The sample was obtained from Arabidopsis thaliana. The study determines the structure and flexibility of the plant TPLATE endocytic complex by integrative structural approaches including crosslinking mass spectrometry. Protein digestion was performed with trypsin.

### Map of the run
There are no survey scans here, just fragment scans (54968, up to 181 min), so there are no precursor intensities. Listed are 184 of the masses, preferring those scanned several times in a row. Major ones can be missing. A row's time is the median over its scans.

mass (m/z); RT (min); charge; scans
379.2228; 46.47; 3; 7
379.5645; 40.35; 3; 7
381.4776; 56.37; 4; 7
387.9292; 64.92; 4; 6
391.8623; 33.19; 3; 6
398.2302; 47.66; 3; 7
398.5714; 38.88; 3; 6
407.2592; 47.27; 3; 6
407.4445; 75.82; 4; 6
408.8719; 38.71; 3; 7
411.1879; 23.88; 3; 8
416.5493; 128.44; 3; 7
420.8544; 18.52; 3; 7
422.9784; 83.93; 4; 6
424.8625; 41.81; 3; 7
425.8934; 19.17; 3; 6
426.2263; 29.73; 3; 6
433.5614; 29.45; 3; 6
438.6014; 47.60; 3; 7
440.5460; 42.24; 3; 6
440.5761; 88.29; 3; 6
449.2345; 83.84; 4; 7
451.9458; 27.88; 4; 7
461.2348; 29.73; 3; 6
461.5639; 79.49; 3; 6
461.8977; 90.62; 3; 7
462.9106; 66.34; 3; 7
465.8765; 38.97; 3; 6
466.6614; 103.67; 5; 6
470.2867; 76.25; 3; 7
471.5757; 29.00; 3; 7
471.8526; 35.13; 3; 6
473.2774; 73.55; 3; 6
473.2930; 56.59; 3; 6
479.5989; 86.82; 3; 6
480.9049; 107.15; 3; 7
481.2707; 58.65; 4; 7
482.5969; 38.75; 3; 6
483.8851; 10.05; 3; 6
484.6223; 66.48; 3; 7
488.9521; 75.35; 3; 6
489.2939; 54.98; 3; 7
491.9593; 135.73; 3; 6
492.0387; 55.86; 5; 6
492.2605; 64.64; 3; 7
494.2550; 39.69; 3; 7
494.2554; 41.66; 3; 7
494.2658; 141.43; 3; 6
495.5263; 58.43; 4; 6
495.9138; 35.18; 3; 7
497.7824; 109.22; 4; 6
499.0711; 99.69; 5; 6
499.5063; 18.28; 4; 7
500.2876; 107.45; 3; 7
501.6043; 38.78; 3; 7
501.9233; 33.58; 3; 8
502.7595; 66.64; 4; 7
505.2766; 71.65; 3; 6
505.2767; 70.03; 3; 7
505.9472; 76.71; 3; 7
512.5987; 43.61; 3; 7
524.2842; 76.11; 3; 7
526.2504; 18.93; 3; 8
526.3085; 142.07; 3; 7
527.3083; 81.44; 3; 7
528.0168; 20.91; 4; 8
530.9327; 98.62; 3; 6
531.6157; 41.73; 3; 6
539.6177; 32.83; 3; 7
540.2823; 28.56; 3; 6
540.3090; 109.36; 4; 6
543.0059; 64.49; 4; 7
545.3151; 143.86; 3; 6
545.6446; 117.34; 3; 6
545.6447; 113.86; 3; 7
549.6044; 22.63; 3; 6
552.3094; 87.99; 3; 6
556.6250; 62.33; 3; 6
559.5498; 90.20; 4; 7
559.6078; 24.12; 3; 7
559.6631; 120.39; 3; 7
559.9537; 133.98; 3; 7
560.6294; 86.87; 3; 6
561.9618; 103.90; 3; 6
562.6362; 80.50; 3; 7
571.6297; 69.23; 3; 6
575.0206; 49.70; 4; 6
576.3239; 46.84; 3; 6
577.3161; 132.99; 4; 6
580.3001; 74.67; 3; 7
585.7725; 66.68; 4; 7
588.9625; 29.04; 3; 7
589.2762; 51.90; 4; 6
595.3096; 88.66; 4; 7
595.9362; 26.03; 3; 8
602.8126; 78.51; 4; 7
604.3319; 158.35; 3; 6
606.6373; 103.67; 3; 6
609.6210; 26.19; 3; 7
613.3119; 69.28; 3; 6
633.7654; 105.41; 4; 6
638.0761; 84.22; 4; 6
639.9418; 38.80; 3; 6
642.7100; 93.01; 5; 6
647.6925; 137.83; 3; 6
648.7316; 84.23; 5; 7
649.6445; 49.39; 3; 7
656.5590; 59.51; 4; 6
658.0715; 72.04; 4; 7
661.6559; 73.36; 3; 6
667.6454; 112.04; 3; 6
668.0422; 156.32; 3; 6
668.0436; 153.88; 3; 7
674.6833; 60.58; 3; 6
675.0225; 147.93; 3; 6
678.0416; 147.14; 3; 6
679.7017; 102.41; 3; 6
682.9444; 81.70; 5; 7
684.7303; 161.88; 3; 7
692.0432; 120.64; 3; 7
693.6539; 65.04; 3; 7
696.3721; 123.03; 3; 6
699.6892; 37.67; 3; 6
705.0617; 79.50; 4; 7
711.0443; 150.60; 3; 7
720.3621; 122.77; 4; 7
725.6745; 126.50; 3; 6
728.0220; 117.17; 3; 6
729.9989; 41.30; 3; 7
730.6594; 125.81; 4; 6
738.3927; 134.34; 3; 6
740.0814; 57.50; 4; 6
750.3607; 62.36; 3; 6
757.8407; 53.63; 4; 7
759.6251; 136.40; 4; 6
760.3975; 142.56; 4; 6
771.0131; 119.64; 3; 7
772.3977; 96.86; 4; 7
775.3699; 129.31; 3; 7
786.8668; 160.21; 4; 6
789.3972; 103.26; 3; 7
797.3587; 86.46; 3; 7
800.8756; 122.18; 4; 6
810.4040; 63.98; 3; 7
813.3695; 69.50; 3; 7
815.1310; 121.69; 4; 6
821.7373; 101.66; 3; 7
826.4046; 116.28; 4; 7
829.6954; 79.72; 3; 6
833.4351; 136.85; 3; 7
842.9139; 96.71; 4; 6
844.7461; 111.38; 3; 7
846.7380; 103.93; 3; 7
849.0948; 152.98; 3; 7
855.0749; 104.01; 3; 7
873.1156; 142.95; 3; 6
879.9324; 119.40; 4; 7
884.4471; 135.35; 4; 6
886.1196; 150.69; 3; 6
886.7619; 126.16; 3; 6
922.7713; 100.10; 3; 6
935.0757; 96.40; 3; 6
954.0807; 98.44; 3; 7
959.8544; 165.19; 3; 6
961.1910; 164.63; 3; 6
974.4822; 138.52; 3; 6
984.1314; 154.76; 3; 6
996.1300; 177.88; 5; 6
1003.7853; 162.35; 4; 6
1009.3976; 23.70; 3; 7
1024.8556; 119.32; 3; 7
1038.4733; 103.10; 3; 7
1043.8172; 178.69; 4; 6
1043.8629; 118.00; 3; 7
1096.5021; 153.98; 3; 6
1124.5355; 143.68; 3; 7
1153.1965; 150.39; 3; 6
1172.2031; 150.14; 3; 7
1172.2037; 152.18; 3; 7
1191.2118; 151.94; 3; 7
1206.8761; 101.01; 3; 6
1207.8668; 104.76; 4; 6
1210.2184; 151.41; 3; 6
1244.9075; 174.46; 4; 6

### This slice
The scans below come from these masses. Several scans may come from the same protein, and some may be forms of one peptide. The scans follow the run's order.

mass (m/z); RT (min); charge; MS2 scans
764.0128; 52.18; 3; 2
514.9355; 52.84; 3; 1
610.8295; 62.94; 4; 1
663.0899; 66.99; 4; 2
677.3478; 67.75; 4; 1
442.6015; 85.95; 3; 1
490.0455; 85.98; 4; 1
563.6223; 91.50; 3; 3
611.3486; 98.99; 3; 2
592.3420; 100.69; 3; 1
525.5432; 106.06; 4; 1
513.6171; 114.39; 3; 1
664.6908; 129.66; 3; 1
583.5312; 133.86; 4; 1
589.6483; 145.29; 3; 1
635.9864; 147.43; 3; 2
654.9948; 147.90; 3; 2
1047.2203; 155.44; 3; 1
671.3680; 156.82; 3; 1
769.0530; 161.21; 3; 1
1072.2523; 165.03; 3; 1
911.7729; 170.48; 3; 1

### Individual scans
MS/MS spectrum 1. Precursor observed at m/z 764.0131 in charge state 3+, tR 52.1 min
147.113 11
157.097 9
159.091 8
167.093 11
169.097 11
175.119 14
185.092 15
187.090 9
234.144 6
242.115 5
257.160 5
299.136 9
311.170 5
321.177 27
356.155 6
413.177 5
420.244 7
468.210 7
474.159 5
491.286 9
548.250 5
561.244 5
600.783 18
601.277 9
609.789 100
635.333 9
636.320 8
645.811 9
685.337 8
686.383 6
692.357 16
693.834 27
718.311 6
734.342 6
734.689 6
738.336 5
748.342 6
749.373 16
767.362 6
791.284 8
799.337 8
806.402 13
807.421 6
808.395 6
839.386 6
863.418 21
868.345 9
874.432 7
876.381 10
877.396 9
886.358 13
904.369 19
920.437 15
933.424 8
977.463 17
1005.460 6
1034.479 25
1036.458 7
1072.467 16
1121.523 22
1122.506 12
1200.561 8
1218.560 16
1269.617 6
Candidate sequences:
1. TTDGWDDLPAPSGGGGGGGGSAVSSK [confident, 99%]
Source protein: PB1 domain-containing protein (AN1_LOCUS7164, A0A654EQW2)
Fragment annotation: y1 (147.113) | immonium W (159.091) | PA internal (169.097) | b2-H2O (185.092) | y2 (234.144) | PSG internal (242.115) | PSGG internal (299.136) | y3 (321.177) | PSGGG internal (356.155) | PSGGGG internal (413.177) | y4 (420.244) | DGWD internal (474.159) | y5 (491.286) | y16-H2O 2+ (600.783) | y16-NH3 2+ (601.277) | y16 2+ (609.789) | y7 (635.333) | y8 (692.357) | y18 2+ (693.834) | y9 (749.373) | b7 (791.284) | y10 (806.402) | y11 (863.418) | b8-H2O (886.358) | b8 (904.369) | y12 (920.437) | y13 (977.463) | y14 (1034.479) | b10 (1072.467) | y15 (1121.523) | y16-H2O (1200.561) | y16 (1218.560)

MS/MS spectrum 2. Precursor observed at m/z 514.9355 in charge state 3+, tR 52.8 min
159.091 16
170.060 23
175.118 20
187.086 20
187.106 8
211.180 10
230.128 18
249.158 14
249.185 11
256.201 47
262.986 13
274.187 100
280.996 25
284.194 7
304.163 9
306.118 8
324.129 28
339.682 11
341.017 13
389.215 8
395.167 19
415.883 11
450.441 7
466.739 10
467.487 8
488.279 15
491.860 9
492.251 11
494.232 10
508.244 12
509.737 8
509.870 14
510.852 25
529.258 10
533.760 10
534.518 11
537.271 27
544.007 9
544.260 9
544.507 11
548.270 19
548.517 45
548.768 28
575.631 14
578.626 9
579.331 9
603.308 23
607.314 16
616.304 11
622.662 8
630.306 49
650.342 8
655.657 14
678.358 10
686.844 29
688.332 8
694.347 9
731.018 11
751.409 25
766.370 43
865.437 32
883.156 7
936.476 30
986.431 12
Candidate sequences:
1. (cam)-LIGEHAVYDVDVR [fairly confident, 85%]
Source protein: Enhancer of mRNA-decapping protein 4 (VCS, Q9LTT8)
Fragment annotation: y1 (175.118) | a2 (256.201) | y2 (274.187) | b2 (284.194) | b5 2+ (304.163) | GEH-H2O internal (306.118) | GEH internal (324.129) | b6 2+ (339.682) | y3 (389.215) | GEHA internal (395.167) | y4 (488.279) | y9 2+ (537.271) | y5 (603.308) | b5 (607.314) | y11 2+ (630.306) | b6 (678.358) | y12 2+ (686.844) | y6 (766.370) | y7 (865.437) | y8 (936.476)

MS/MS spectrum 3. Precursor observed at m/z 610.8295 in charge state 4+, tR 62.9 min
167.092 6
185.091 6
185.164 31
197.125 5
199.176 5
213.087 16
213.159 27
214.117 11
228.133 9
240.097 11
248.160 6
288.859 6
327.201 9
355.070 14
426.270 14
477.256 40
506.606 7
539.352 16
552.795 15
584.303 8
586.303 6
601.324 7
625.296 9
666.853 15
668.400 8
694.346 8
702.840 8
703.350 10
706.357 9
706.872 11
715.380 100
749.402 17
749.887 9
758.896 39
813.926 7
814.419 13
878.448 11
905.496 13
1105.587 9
Candidate sequences:
1. VLVNIEQQSPDIAQGVH(cam)GHLTK [doubtful, 35%]
2. VLVNIEQQSPDIAQGVHGH(cam)LTK [doubtful, 35%]
The fragments leave the site open.
Source protein: S-adenosylmethionine synthase 3 (METK3, Q9SJL8) (or a close relative), if the peptide is right
Fragment annotation for the first candidate: SP internal (185.091) | a2 (185.164) | PD internal (213.087) | b2 (213.159) | VN internal (214.117) | NI internal (228.133) | y2 (248.160) | LVN internal (327.201) | b4 (426.270) | y13 3+ (477.256) | b5 (539.352) | y10 2+ (552.795) | y12 2+ (666.853) | b6 (668.400) | y13-NH3 2+ (706.872) | y13 2+ (715.380) | y6 (749.402) | y14-H2O 2+ (749.887) | y14 2+ (758.896) | y15-H2O 2+ (813.926) | y15-NH3 2+ (814.419) | y16-NH3 2+ (878.448) | y8 (905.496)

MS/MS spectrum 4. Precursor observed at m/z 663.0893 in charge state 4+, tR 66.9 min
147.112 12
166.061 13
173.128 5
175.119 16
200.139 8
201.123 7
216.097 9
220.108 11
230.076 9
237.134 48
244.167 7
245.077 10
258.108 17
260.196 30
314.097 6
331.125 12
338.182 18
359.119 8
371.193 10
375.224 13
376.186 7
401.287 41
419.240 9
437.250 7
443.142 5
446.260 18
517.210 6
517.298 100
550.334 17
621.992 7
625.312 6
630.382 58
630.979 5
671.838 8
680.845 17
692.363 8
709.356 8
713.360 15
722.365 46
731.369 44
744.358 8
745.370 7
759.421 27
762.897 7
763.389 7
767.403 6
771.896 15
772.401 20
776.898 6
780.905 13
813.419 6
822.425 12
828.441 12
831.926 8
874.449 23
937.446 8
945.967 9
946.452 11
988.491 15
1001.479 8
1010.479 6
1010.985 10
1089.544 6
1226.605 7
Candidate sequences:
1. VHTVLISTQHDETVTNDEIAADLK [confident, 99%]
Source protein: S-adenosylmethionine synthase 3 (METK3, Q9SJL8) (or a close relative)
Fragment annotation: y1 (147.112) | TV-CO internal (173.128) | TV internal (201.123) | TN internal (216.097) | ND internal (230.076) | b2 (237.134) | DE internal (245.077) | AAD internal (258.108) | y2 (260.196) | TND internal (331.125) | b3 (338.182) | NDE internal (359.119) | IAAD internal (371.193) | y3 (375.224) | b4-H2O (419.240) | b4 (437.250) | y4 (446.260) | y5 (517.298) | b5 (550.334) | y6 (630.382) | b17 3+ (630.979) | b12-H2O 2+ (671.838) | b12 2+ (680.845) | b13-H2O 2+ (722.365) | b13 2+ (731.369) | y7 (759.421) | b14-H2O 2+ (771.896) | b14-H2O 2+ iso1 (772.401) | b14 2+ (780.905) | b15-H2O 2+ (822.425) | y8 (874.449) | b17-NH3 2+ (937.446) | b17 2+ (945.967) | y9 (988.491) | b18-H2O 2+ (1001.479) | b18 2+ (1010.479) | b18 2+ iso1 (1010.985) | y10 (1089.544)

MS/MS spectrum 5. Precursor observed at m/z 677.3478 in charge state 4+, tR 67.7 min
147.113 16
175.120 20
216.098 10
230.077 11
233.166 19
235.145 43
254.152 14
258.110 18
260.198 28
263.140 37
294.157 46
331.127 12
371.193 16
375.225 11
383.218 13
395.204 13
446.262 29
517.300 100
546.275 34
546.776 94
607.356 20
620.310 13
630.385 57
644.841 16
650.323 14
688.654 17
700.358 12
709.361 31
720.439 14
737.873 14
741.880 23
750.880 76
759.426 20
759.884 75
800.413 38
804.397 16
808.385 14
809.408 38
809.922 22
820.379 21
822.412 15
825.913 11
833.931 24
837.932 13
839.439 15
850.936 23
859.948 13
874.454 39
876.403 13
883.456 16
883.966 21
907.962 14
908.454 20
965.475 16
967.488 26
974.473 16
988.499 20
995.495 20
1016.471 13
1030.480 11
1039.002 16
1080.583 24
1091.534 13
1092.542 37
Relative to scan 4, this peptide measures about 57.03 Da heavier. Shared peaks include that scan's y2, y3, y4, y5, y6, y7, y8 and y9. Moved by the same mass, divided by the ion's charge: scan 4's b5 to 607.356, b12 2+ to 709.361, b13 2+ to 759.884, b17 2+ to 974.473, b18 2+ to 1039.002.
Candidate sequences:
1. VH(cam)TVLISTQHDETVTNDEIAADLK [leaning, 70%]
Source protein: S-adenosylmethionine synthase 3 (METK3, Q9SJL8) (or a close relative), if the peptide is right
Fragment annotation: y1 (147.113) | TN internal (216.098) | ND internal (230.077) | AAD internal (258.110) | y2 (260.198) | b2 (294.157) | TND internal (331.127) | IAAD internal (371.193) | y3 (375.225) | b3 (395.204) | y4 (446.262) | y5 (517.300) | b5 (607.356) | y6 (630.385) | b11 2+ (644.841) | b12-H2O 2+ (700.358) | b12 2+ (709.361) | b6 (720.439) | b13-H2O 2+ (750.880) | y7 (759.426) | b13 2+ (759.884) | b14-H2O 2+ (800.413) | b15-H2O 2+ (850.936) | b15 2+ (859.948) | y8 (874.454) | b16-H2O 2+ (907.962) | b16-NH3 2+ (908.454) | b17-H2O 2+ (965.475) | b17 2+ (974.473) | y9 (988.499) | b18-NH3 2+ (1030.480) | b18 2+ (1039.002)

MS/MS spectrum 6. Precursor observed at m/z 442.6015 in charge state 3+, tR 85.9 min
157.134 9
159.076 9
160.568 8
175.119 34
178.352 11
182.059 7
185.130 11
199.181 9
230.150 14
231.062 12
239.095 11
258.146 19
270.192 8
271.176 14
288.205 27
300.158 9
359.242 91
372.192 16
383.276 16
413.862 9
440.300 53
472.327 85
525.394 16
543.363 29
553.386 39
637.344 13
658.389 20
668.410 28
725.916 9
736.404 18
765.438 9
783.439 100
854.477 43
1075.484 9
Candidate sequences:
1. RLLGLDDALALR [confident, 99%]
Source protein: PB1 domain-containing protein (AN1_LOCUS7164, A0A654EQW2)
Fragment annotation: AL-CO internal (157.134) | y1 (175.119) | AL internal (185.130) | DD internal (231.062) | b2 (270.192) | y2-NH3 (271.176) | y2 (288.205) | DAL internal (300.158) | y3 (359.242) | b3 (383.276) | b4 (440.300) | y4 (472.327) | y5 (543.363) | b5 (553.386) | y6 (658.389) | b6 (668.410) | b7-H2O (765.438) | b7 (783.439) | b8 (854.477)

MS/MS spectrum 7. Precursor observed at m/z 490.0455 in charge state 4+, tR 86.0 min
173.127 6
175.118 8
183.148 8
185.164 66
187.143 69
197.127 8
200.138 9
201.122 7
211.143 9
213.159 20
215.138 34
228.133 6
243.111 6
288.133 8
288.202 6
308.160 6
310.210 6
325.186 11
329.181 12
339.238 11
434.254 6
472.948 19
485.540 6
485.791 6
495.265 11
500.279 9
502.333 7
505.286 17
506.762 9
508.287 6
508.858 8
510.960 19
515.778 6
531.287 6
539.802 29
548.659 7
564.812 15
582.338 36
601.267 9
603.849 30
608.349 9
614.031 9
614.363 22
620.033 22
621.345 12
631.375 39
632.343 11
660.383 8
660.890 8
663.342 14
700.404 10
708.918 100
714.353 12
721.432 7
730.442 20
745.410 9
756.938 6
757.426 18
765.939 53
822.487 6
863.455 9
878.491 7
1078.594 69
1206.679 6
Candidate sequences:
1. VLTLNPLKPNHVETLLR [confident, 99%]
Source protein: AAA-type ATPase family protein (At1g24290, O48696)
Fragment annotation: y1 (175.118) | PL-CO internal (183.148) | a2 (185.164) | LT-CO internal (187.143) | LT-H2O internal (197.127) | LN-CO internal (200.138) | PL internal (211.143) | b2 (213.159) | LT internal (215.138) | LN internal (228.133) | y2 (288.202) | LNP internal (325.186) | TLN internal (329.181) | PLK internal (339.238) | y7 2+ (434.254) | y12 3+ (472.948) | p-H2O 4+ (485.540) | p-NH3 4+ (485.791) | y4 (502.333) | y13 3+ (510.960) | y9-NH3 2+ (531.287) | y9 2+ (539.802) | y14 3+ (548.659) | y15 3+ (582.338) | y10 2+ (603.849) | b11 2+ (614.363) | y16 3+ (620.033) | y5 (631.375) | y12-NH3 2+ (700.404) | y12 2+ (708.918) | y6 (730.442) | y13-H2O 2+ (756.938) | y13-NH3 2+ (757.426) | y13 2+ (765.939) | y14 2+ (822.487) | y9 (1078.594)

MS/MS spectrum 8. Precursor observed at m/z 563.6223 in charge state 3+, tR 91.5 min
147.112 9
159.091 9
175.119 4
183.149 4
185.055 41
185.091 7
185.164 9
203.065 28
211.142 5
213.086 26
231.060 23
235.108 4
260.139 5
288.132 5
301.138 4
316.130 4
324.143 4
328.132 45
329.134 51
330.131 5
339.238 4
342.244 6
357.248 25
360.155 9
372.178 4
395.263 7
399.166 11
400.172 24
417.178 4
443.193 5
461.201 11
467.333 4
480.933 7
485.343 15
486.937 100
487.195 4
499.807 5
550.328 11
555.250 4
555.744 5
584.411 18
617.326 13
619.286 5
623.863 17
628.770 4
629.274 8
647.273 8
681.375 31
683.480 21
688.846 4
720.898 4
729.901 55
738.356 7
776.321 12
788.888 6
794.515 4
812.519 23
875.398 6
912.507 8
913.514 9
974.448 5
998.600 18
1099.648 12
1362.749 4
Candidate sequences:
1. DDPDFTWEVVKPLK [confident, 99%]
Source protein: S-adenosylmethionine synthase 3 (METK3, Q9SJL8) (or a close relative)
Fragment annotation: y1 (147.112) | immonium W (159.091) | a2 (203.065) | b2 (231.060) | y3-H2O (339.238) | y6 2+ (342.244) | y3 (357.248) | PDF internal (360.155) | TWE-H2O internal (399.166) | TWE internal (417.178) | PDFT internal (461.201) | y4-H2O (467.333) | y4 (485.343) | y12 3+ (486.937) | y8 2+ (499.807) | y9 2+ (550.328) | y5 (584.411) | y10 2+ (623.863) | y11 2+ (681.375) | y6 (683.480) | y12-H2O 2+ (720.898) | y12 2+ (729.901) | PDFTWE internal (776.321) | y7-H2O (794.515) | y7 (812.519) | y8 (998.600) | y9 (1099.648)

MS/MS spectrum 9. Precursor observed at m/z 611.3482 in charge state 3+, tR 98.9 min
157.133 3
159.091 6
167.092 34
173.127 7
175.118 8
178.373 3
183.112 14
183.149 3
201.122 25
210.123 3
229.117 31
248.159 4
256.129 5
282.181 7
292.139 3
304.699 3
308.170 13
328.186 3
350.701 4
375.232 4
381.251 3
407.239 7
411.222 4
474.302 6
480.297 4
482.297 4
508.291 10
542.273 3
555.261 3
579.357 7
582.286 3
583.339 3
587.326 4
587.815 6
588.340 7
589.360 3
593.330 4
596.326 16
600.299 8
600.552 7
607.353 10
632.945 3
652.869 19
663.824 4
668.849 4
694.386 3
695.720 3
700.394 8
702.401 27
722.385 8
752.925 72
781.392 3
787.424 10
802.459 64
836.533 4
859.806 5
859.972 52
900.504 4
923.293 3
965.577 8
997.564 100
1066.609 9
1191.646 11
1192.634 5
Candidate sequences:
1. LDVTVLH(cam)PLSPEVISR [fairly confident, 90%]
Source protein: protein-synthesizing GTPase (At1g04170, A0A384KBB6)
Fragment annotation: y1 (175.118) | a2 (201.122) | b2 (229.117) | H(cam)P internal (292.139) | LH(cam) internal (308.170) | b3 (328.186) | y6 2+ (350.701) | y3 (375.232) | VLH(cam) internal (407.239) | b4-H2O (411.222) | y4 (474.302) | y10-H2O 2+ (587.326) | y10-NH3 2+ (587.815) | y10 2+ (596.326) | y11 2+ (652.869) | y6 (700.394) | y12 2+ (702.401) | y13 2+ (752.925) | y7 (787.424) | y14 2+ (802.459) | y15 2+ (859.972) | y8 (900.504) | y9 (997.564) | y10 (1191.646)

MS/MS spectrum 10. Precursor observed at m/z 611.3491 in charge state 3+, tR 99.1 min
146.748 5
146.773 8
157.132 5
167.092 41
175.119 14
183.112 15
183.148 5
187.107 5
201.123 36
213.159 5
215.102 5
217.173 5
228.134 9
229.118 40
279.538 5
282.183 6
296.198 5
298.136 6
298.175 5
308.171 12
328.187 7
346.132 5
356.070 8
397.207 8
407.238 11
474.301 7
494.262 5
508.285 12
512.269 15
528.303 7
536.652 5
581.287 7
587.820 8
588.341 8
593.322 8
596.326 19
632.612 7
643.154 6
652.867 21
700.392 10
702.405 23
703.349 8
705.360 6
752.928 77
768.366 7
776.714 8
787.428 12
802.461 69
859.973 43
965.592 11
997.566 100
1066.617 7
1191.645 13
The same precursor as scan 9 and at about the same time. The peaks in common include that scan's y9, y10, y10 2+, y11 2+, y12 2+, y13 2+, y14 2+ and y15 2+.
Candidate sequences:
1. LDVTVLH(cam)PLSPEVISR [fairly confident, 90%]
Source protein: protein-synthesizing GTPase (At1g04170, A0A384KBB6)
Fragment annotation: y1 (175.119) | DV-CO internal (187.107) | a2 (201.123) | VL internal (213.159) | DV internal (215.102) | b2 (229.118) | PLS internal (298.175) | LH(cam) internal (308.171) | b3 (328.187) | VLH(cam) internal (407.238) | y4 (474.301) | TVLH(cam) internal (508.285) | b5 (528.303) | y10-NH3 2+ (587.820) | y10 2+ (596.326) | y11 2+ (652.867) | y6 (700.392) | y12 2+ (702.405) | y13 2+ (752.928) | y7 (787.428) | y14 2+ (802.461) | y15 2+ (859.973) | y9 (997.566) | y10 (1191.645)

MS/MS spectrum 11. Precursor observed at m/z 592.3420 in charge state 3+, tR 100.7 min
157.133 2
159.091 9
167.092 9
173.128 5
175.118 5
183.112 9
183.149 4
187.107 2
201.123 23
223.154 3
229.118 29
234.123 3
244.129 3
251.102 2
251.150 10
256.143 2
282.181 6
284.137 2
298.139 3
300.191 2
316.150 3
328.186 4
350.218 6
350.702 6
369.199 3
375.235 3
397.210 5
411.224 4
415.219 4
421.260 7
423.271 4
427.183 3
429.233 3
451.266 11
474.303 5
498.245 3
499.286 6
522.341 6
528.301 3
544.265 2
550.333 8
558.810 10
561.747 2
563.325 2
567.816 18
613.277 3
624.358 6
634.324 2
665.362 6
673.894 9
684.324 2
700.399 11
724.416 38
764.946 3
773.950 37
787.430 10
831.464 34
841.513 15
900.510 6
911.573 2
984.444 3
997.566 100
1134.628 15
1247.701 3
Against scan 9, this peptide measures about 57.02 Da lighter. Shared peaks include scan 9's y1, y3, y4, y6, y6 2+, y7, y8 and y9. Shifted by that mass, divided by the ion's charge: scan 9's y10 to 1134.628, y10 2+ to 567.816, y11 2+ to 624.358, y12 2+ to 673.894, y13 2+ to 724.416.
Candidate sequences:
1. LDVTVLHPLSPEVISR [confident, 99%]
Source protein: protein-synthesizing GTPase (At1g04170, A0A384KBB6)
Fragment annotation: y1 (175.118) | a2 (201.123) | LH-CO internal (223.154) | b2 (229.118) | LH internal (251.150) | DVT-H2O internal (298.139) | a3 (300.191) | DVT internal (316.150) | b3 (328.186) | VLH internal (350.218) | y6 2+ (350.702) | y3 (375.235) | b4-H2O (411.224) | DVTV internal (415.219) | b4 (429.233) | TVLH internal (451.266) | y4 (474.303) | y9 2+ (499.286) | b5 (528.301) | y10-H2O 2+ (558.810) | y10 2+ (567.816) | y11 2+ (624.358) | y12 2+ (673.894) | y6 (700.399) | y13 2+ (724.416) | y14-H2O 2+ (764.946) | y14 2+ (773.950) | y7 (787.430) | y15 2+ (831.464) | y8 (900.510) | y9 (997.566) | y10 (1134.628) | y11 (1247.701)

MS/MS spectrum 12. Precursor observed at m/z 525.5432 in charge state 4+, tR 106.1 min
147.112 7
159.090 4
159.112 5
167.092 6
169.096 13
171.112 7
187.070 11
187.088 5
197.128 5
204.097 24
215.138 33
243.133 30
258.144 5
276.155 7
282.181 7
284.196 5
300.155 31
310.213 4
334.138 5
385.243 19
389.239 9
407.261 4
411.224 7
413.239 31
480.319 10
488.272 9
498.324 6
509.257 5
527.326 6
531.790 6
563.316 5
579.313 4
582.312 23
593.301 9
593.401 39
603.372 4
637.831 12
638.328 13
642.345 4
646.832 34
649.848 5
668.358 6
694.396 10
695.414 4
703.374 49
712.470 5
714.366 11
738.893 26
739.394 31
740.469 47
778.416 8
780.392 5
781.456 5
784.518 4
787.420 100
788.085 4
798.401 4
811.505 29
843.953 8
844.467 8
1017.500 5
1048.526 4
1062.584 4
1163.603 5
Candidate sequences:
1. LEGIIPALETSH(cam)ALAHLEK [leaning, 70%]
Source protein: Tryptophan synthase beta chain 2, chloroplastic (TSB2, P25269), if the peptide is right
Fragment annotation: y1 (147.112) | PA internal (169.096) | GI internal (171.112) | EG internal (187.070) | a2 (215.138) | b2 (243.133) | y2-H2O (258.144) | y2 (276.155) | IPA internal (282.181) | GII internal (284.196) | b3 (300.155) | a4 (385.243) | y3 (389.239) | PALE internal (411.224) | b4 (413.239) | y8 2+ (488.272) | y9 2+ (531.790) | y10 2+ (582.312) | y11-H2O 2+ (637.831) | y11-H2O 2+ iso1 (638.328) | y11 2+ (646.832) | y12 2+ (703.374) | y13 2+ (738.893) | y13 2+ iso1 (739.394) | y7 (781.456) | y15 2+ (843.953)

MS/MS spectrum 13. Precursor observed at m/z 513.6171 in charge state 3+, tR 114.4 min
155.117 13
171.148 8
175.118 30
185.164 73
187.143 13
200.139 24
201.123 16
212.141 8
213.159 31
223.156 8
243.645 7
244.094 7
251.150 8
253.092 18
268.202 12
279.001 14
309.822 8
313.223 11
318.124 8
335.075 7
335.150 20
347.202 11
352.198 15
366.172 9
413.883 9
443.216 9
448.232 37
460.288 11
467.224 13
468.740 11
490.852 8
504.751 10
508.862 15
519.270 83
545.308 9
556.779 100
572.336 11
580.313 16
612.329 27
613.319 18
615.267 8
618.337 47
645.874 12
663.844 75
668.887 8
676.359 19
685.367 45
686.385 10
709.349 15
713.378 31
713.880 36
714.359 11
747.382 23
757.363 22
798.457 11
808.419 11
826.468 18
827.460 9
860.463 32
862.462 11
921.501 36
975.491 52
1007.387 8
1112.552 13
Candidate sequences:
1. IVTLHDLEVAIC(cam)R [confident, 99%]
Source protein: Protein NO VEIN (NOV, F4JTS8)
Fragment annotation: y1 (175.118) | a2 (185.164) | VT internal (201.123) | b2 (213.159) | LH-CO internal (223.156) | LH internal (251.150) | HD internal (253.092) | y2-NH3 (318.124) | y2 (335.150) | TLH internal (352.198) | y3 (448.232) | TLHD internal (467.224) | y4 (519.270) | y9 2+ (556.779) | y10 2+ (613.319) | y5 (618.337) | y11 2+ (663.844) | y12 2+ (713.378) | y12 2+ iso1 (713.880) | y6 (747.382) | y7 (860.463) | b8 (921.501) | y8 (975.491) | y9 (1112.552)

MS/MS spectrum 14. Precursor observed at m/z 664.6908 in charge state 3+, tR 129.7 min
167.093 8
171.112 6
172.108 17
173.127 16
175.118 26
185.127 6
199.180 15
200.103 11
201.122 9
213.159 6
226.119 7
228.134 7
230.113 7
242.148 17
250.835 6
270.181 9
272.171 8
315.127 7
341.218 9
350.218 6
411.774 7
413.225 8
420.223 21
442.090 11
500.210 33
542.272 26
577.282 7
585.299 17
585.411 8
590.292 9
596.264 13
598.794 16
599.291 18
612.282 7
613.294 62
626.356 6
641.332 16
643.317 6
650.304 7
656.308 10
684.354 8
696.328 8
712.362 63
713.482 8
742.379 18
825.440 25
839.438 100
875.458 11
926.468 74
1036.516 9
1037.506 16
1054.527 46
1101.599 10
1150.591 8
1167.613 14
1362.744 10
Candidate sequences:
1. (cam)-AADQGLVILQSPTVGYFR [leaning, 65%]
Source protein: Is a member of the PF|00364 Biotin-requiring enzymes family (BLP1, Q8VZ68), if the peptide is right
Fragment annotation: GL internal (171.112) | a2 (172.108) | TV-CO internal (173.127) | y1 (175.118) | b2 (200.103) | TV internal (201.122) | LV internal (213.159) | LQ internal (242.148) | GLV internal (270.181) | b3 (315.127) | y7 2+ (420.223) | b5 (500.210) | y4 (542.272) | a6 (585.299) | b6-NH3 (596.264) | b6 (613.294) | y5 (641.332) | b7 (712.362) | y6 (742.379) | b8 (825.440) | y7 (839.438) | y8 (926.468) | y9-H2O (1036.516) | y9-NH3 (1037.506) | y9 (1054.527) | y10-NH3 (1150.591) | y10 (1167.613) | y12-NH3 (1362.744)

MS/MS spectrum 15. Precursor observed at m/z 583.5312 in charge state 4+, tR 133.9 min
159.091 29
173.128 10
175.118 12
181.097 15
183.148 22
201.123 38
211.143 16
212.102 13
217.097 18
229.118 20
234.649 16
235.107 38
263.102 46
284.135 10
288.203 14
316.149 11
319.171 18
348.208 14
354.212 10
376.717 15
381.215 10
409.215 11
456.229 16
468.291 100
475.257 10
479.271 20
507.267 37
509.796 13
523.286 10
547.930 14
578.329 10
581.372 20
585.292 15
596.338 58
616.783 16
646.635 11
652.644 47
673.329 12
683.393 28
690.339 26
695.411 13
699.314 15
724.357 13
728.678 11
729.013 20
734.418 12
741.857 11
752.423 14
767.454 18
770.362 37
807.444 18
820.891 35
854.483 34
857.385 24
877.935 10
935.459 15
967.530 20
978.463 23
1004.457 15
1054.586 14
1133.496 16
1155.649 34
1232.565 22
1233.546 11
Candidate sequences:
1. FDLSDITGHIVEFSADQHGSR [confident, 99%]
Source protein: Pumilio homolog 6, chloroplastic (APUM6, Q9C5E7)
Fragment annotation: y1 (175.118) | a2 (235.107) | b2 (263.102) | y5-NH3 2+ (284.135) | DLS internal (316.149) | y3 (319.171) | y4 (456.229) | y16 3+ (585.292) | y11 2+ (616.783) | y18 3+ (652.644) | y12 2+ (673.329) | y19 3+ (690.339) | y6 (699.314) | y20 3+ (728.678) | y20 3+ iso1 (729.013) | y13 2+ (741.857) | y15 2+ (820.891) | y8 (857.385) | y18 2+ (978.463) | y9 (1004.457) | y10 (1133.496) | y11 (1232.565)

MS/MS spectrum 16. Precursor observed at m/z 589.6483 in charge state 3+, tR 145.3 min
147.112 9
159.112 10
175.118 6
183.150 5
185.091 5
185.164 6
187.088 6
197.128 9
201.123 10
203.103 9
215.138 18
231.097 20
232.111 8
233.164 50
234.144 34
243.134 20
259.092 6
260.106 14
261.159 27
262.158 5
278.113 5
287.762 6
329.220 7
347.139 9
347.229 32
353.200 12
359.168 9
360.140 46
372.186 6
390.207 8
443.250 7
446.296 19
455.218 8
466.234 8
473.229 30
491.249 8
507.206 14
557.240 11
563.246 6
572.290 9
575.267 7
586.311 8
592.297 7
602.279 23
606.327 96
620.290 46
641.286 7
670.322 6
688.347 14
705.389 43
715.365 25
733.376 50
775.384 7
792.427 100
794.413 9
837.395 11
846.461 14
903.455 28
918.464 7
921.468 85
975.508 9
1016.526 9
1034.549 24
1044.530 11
Candidate sequences:
1. FITEEILESVC(cam)VLSK [confident, 99%]
Source protein: Pumilio homolog 6, chloroplastic (APUM6, Q9C5E7)
Fragment annotation: y1 (147.112) | LS internal (201.123) | TE-CO internal (203.103) | y4-NH3 2+ (215.138) | TE internal (231.097) | VC(cam)-CO internal (232.111) | a2 (233.164) | y2 (234.144) | EI internal (243.134) | EE internal (259.092) | VC(cam) internal (260.106) | b2 (261.159) | y3-H2O (329.220) | SVC(cam) internal (347.139) | y3 (347.229) | y6 2+ (353.200) | TEE internal (360.140) | ILES internal (443.250) | y4 (446.296) | b4 (491.249) | a5 (592.297) | b5-H2O (602.279) | y5 (606.327) | b5 (620.290) | y6 (705.389) | b6-H2O (715.365) | b6 (733.376) | y7 (792.427) | b7 (846.461) | y8-H2O (903.455) | y8 (921.468) | b8 (975.508) | y9 (1034.549) | b9-H2O (1044.530)

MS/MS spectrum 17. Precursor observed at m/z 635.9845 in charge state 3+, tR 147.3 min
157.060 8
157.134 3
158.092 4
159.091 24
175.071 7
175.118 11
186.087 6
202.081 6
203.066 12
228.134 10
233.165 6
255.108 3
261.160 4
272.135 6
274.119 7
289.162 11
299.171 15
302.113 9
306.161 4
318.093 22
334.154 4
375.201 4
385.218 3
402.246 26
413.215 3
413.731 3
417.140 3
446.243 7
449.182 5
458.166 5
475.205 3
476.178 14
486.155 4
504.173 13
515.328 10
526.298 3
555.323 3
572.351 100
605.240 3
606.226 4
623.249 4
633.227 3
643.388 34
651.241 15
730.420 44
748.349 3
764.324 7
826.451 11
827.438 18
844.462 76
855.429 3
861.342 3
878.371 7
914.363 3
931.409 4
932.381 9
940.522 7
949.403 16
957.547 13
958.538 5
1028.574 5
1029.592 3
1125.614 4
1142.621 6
Candidate sequences:
1. SDDWFLNALNSAGLLNR [confident, 99%]
Source protein: PB1 domain-containing protein (AN1_LOCUS7164, A0A654EQW2)
Fragment annotation: y1-NH3 (158.092) | immonium W (159.091) | a2 (175.071) | y1 (175.118) | NA internal (186.087) | NS internal (202.081) | b2 (203.066) | LN internal (228.134) | FL-CO internal (233.165) | FL internal (261.160) | y2-NH3 (272.135) | DW-CO internal (274.119) | y2 (289.162) | LNA internal (299.171) | DW internal (302.113) | WF-CO internal (306.161) | b3 (318.093) | WF internal (334.154) | FLN internal (375.201) | y3-NH3 (385.218) | y3 (402.246) | NALN internal (413.215) | y8-H2O 2+ (413.731) | DDW internal (417.140) | FLNA internal (446.243) | DWF internal (449.182) | a4 (476.178) | b4 (504.173) | y4 (515.328) | y5-NH3 (555.323) | y5 (572.351) | a5 (623.249) | b5-H2O (633.227) | y6 (643.388) | b5 (651.241) | y7 (730.420) | b6 (764.324) | y8-H2O (826.451) | y8-NH3 (827.438) | y8 (844.462) | b7-NH3 (861.342) | b7 (878.371) | b8-NH3 (932.381) | y9-NH3 (940.522) | b8 (949.403) | y9 (957.547) | y10 (1028.574) | y11 (1142.621)

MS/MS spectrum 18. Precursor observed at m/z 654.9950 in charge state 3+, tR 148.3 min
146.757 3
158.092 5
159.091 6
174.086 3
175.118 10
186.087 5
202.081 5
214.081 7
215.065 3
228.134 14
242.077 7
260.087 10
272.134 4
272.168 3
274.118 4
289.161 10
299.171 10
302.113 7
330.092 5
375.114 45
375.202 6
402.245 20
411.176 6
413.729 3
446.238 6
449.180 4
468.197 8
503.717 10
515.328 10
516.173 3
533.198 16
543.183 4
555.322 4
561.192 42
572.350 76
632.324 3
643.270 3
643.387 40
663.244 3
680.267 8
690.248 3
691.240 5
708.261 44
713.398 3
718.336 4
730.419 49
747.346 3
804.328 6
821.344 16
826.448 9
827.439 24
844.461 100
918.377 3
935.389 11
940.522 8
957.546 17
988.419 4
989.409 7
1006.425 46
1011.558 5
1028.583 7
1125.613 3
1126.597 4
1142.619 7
Relative to scan 17, this peptide measures about 57.03 Da heavier. Recurring here: that scan's y4, y5, y6, y7, y8, y9, y10 and y11. Shifted by that mass: that scan's b3 to 375.114, b4 to 561.192, b5 to 708.261, b6 to 821.344, b7 to 935.389.
Candidate sequences:
1. (cam)-SDDWFLNALNSAGLLNR [leaning, 70%]
Source protein: PB1 domain-containing protein (AN1_LOCUS7164, A0A654EQW2), if the peptide is right
Fragment annotation: y1-NH3 (158.092) | immonium W (159.091) | NS-CO internal (174.086) | y1 (175.118) | NA internal (186.087) | NS internal (202.081) | LN internal (228.134) | b2-H2O (242.077) | b2 (260.087) | y2-NH3 (272.134) | DW-CO internal (274.118) | y2 (289.161) | LNA internal (299.171) | DW internal (302.113) | b3 (375.114) | FLN internal (375.202) | y3 (402.245) | y8-H2O 2+ (413.729) | FLNA internal (446.238) | DWF internal (449.180) | y4 (515.328) | a4 (533.198) | b4-H2O (543.183) | y5-NH3 (555.322) | b4 (561.192) | y5 (572.350) | y6 (643.387) | a5 (680.267) | b5-H2O (690.248) | b5 (708.261) | y7-NH3 (713.398) | y7 (730.419) | b6 (821.344) | y8-H2O (826.448) | y8-NH3 (827.439) | y8 (844.461) | b7 (935.389) | y9-NH3 (940.522) | y9 (957.546) | b8-H2O (988.419) | b8 (1006.425) | y10-NH3 (1011.558) | y10 (1028.583) | y11 (1142.619)

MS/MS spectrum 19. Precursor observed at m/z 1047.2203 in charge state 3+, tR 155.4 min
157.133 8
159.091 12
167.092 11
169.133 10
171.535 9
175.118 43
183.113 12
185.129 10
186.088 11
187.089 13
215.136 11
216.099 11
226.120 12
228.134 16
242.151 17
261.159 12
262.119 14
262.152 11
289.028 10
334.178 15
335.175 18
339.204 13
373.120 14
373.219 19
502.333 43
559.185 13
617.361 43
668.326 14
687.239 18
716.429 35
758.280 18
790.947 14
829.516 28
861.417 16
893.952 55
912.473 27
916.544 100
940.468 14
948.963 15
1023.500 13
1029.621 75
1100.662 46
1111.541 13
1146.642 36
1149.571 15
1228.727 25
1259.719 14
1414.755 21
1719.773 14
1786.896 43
Candidate sequences:
1. AIGVNTENLLLSQPDC(cam)GEQALSLVDTLIR [fairly confident, 90%]
Source protein: DNA repair protein recA homolog 3, mitochondrial (At2g19490, Q9ZUP2)
Fragment annotation: a2 (157.133) | y1 (175.118) | b2 (185.129) | TL internal (215.136) | NT internal (216.099) | QP internal (226.120) | NL internal (228.134) | b3 (242.151) | y4 (502.333) | y5 (617.361) | b7-NH3 (668.326) | PDC(cam)GEQ internal (687.239) | y6 (716.429) | y7 (829.516) | y16 2+ (893.952) | b9 (912.473) | y8 (916.544) | y17-H2O 2+ (948.963) | y9 (1029.621) | y10 (1100.662) | y11 (1228.727) | y16 (1786.896)

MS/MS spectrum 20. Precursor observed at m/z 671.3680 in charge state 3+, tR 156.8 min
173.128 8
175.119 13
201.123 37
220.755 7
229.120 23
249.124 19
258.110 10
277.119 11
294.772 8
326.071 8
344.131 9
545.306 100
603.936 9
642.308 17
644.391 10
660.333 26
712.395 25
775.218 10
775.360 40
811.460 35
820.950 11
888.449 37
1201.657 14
Candidate sequences:
1. VELEQLVISILDDPSVSR [fairly confident, 90%]
Source protein: Protein SMAX1-LIKE 5 (SMXL5, Q9LU73)
Fragment annotation: y1 (175.119) | a2 (201.123) | b2 (229.120) | EQ internal (258.110) | y5 (545.306) | y6 (660.333) | b6 (712.395) | y7 (775.360) | b7 (811.460) | y8 (888.449) | y11 (1201.657)

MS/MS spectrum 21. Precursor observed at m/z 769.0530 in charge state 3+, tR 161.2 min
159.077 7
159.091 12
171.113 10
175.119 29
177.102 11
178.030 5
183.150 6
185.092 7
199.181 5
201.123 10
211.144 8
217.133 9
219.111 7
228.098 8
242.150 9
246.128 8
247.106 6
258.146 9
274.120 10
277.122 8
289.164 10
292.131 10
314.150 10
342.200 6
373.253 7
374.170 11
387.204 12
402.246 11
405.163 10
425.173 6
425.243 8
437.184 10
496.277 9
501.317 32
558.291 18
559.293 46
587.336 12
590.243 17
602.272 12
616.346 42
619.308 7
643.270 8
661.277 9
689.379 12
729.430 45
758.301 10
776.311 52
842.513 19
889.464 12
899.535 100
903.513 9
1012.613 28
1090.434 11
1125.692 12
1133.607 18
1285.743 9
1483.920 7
Candidate sequences:
1. (cam)-STQSEADPFC(cam)LLGLLDVLNR [leaning, 70%]
Source protein: Probable NOT transcription complex subunit VIP2 (VIP2, Q9FPW4), if the peptide is right
Fragment annotation: LG internal (171.113) | y1 (175.119) | b2-H2O (228.098) | y2 (289.164) | b3 (374.170) | y3 (402.246) | PFC(cam) internal (405.163) | y4 (501.317) | b5 (590.243) | y5 (616.346) | b6-H2O (643.270) | b6 (661.277) | y6 (729.430) | b7-H2O (758.301) | b7 (776.311) | y7 (842.513) | y8 (899.535) | y9 (1012.613) | y10 (1125.692) | y11 (1285.743)

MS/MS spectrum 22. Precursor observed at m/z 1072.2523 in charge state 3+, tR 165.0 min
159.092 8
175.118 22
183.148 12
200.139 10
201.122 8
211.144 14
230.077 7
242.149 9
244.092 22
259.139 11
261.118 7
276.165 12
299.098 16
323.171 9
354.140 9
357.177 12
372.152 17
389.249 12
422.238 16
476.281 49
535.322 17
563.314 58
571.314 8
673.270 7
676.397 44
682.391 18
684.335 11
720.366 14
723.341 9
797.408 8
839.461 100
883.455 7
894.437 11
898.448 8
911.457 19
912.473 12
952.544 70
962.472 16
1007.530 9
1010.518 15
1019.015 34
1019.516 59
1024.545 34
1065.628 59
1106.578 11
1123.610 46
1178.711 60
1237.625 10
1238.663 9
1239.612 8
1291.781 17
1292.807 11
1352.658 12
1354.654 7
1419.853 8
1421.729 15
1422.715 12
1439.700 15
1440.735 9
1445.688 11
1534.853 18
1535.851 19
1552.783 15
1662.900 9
Candidate sequences:
1. LPPQVFDNLVNDSLQDQLLLLYLSSITR [confident, 98%]
Source protein: Eukaryotic translation initiation factor 3 subunit F (TIF3F1, O04202)
Fragment annotation: y1 (175.118) | a2 (183.148) | SL internal (201.122) | b2 (211.144) | DN internal (230.077) | LQ internal (242.149) | QD internal (244.092) | y2-NH3 (259.139) | y2 (276.165) | PPQ internal (323.171) | LQD internal (357.177) | QDQ internal (372.152) | y3 (389.249) | PPQV internal (422.238) | y4 (476.281) | b5 (535.322) | y5 (563.314) | y6 (676.397) | b6 (682.391) | PPQVFD internal (684.335) | y7 (839.461) | b8-NH3 (894.437) | b8 (911.457) | y8 (952.544) | b9 (1024.545) | y9 (1065.628) | b10-NH3 (1106.578) | b10 (1123.610) | y10 (1178.711) | y12 (1419.853) | b13 (1439.700) | b14 (1552.783)

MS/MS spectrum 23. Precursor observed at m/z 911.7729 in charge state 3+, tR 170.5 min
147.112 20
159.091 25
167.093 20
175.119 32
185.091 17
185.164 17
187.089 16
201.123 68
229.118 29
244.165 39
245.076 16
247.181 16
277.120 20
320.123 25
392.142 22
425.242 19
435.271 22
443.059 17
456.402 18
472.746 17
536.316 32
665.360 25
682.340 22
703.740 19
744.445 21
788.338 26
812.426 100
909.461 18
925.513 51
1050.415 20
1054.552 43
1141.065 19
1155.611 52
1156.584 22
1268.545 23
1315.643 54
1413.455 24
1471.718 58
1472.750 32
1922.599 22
Candidate sequences:
1. DLFEDSVDEIVGVC(cam)TEIFETFLR [confident, 99%]
Source protein: Protein PLASTID REDOX INSENSITIVE 2, chloroplastic (PRIN2, Q9XIK0)
Fragment annotation: y1 (175.119) | a2 (201.123) | b2 (229.118) | ED internal (245.076) | FE internal (277.120) | FED internal (392.142) | y3 (435.271) | y4 (536.316) | y5 (665.360) | b7-H2O (788.338) | y6 (812.426) | y7 (925.513) | b9 (1050.415) | y8 (1054.552) | y9 (1155.611) | y10 (1315.643) | y12 (1471.718)

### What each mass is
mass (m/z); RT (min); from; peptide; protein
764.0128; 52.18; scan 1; TTDGWDDLPAPSGGGGGGGGSAVSSK; PB1 domain-containing protein (A0A654EQW2)
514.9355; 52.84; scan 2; (cam)-LIGEHAVYDVDVR; VCS
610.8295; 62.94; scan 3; VLVNIEQQSPDIAQGVH(cam)GHLTK (only a guess); METK3 (or a close relative), if the peptide is right
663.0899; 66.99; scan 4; VHTVLISTQHDETVTNDEIAADLK; METK3 (or a close relative)
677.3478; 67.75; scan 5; VH(cam)TVLISTQHDETVTNDEIAADLK (uncertain); METK3 (or a close relative), if the peptide is right
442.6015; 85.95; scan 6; RLLGLDDALALR; PB1 domain-containing protein (A0A654EQW2)
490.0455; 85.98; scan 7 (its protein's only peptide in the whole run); VLTLNPLKPNHVETLLR; AAA-type ATPase family protein (O48696) (rests on one peptide)
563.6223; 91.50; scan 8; DDPDFTWEVVKPLK; METK3 (or a close relative)
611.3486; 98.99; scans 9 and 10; LDVTVLH(cam)PLSPEVISR; protein-synthesizing GTPase (A0A384KBB6)
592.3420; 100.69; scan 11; LDVTVLHPLSPEVISR; protein-synthesizing GTPase (A0A384KBB6)
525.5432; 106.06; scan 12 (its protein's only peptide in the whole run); LEGIIPALETSH(cam)ALAHLEK (uncertain); TSB2, if the peptide is right (rests on one peptide)
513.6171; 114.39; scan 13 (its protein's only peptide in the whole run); IVTLHDLEVAIC(cam)R; NOV (rests on one peptide)
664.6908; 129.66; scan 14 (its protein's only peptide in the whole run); (cam)-AADQGLVILQSPTVGYFR (uncertain); BLP1, if the peptide is right (rests on one peptide)
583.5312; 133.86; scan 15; FDLSDITGHIVEFSADQHGSR; APUM6
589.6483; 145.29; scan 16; FITEEILESVC(cam)VLSK; APUM6
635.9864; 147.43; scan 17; SDDWFLNALNSAGLLNR; PB1 domain-containing protein (A0A654EQW2)
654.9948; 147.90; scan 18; (cam)-SDDWFLNALNSAGLLNR (uncertain); PB1 domain-containing protein (A0A654EQW2), if the peptide is right
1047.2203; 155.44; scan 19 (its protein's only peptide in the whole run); AIGVNTENLLLSQPDC(cam)GEQALSLVDTLIR; At2g19490 (rests on one peptide)
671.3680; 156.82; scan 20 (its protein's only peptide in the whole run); VELEQLVISILDDPSVSR; SMXL5 (rests on one peptide)
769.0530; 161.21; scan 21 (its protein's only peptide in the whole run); (cam)-STQSEADPFC(cam)LLGLLDVLNR (uncertain); VIP2, if the peptide is right (rests on one peptide)
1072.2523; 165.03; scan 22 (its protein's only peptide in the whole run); LPPQVFDNLVNDSLQDQLLLLYLSSITR; TIF3F1 (rests on one peptide)
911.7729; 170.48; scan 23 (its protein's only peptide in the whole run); DLFEDSVDEIVGVC(cam)TEIFETFLR; PRIN2 (rests on one peptide)

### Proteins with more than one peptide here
- Scans 1, 6 and 17: 3 peptides of PB1 domain-containing protein (AN1_LOCUS7164, A0A654EQW2). These scans cover residues 49-74, 199-215 and 226-237 of its 720 residues. Scan 18 may belong here too.
- Scans 4 and 8: 2 peptides of S-adenosylmethionine synthase 3 (METK3, Q9SJL8). These scans cover residues 188-211 and 374-387 of its 390 residues. Each could also come from a close relative. Scans 3 and 5 may belong here too.
- Scans 15 and 16: 2 peptides of Pumilio homolog 6, chloroplastic (APUM6, Q9C5E7). These scans cover residues 528-548 and 709-723 of its 861 residues.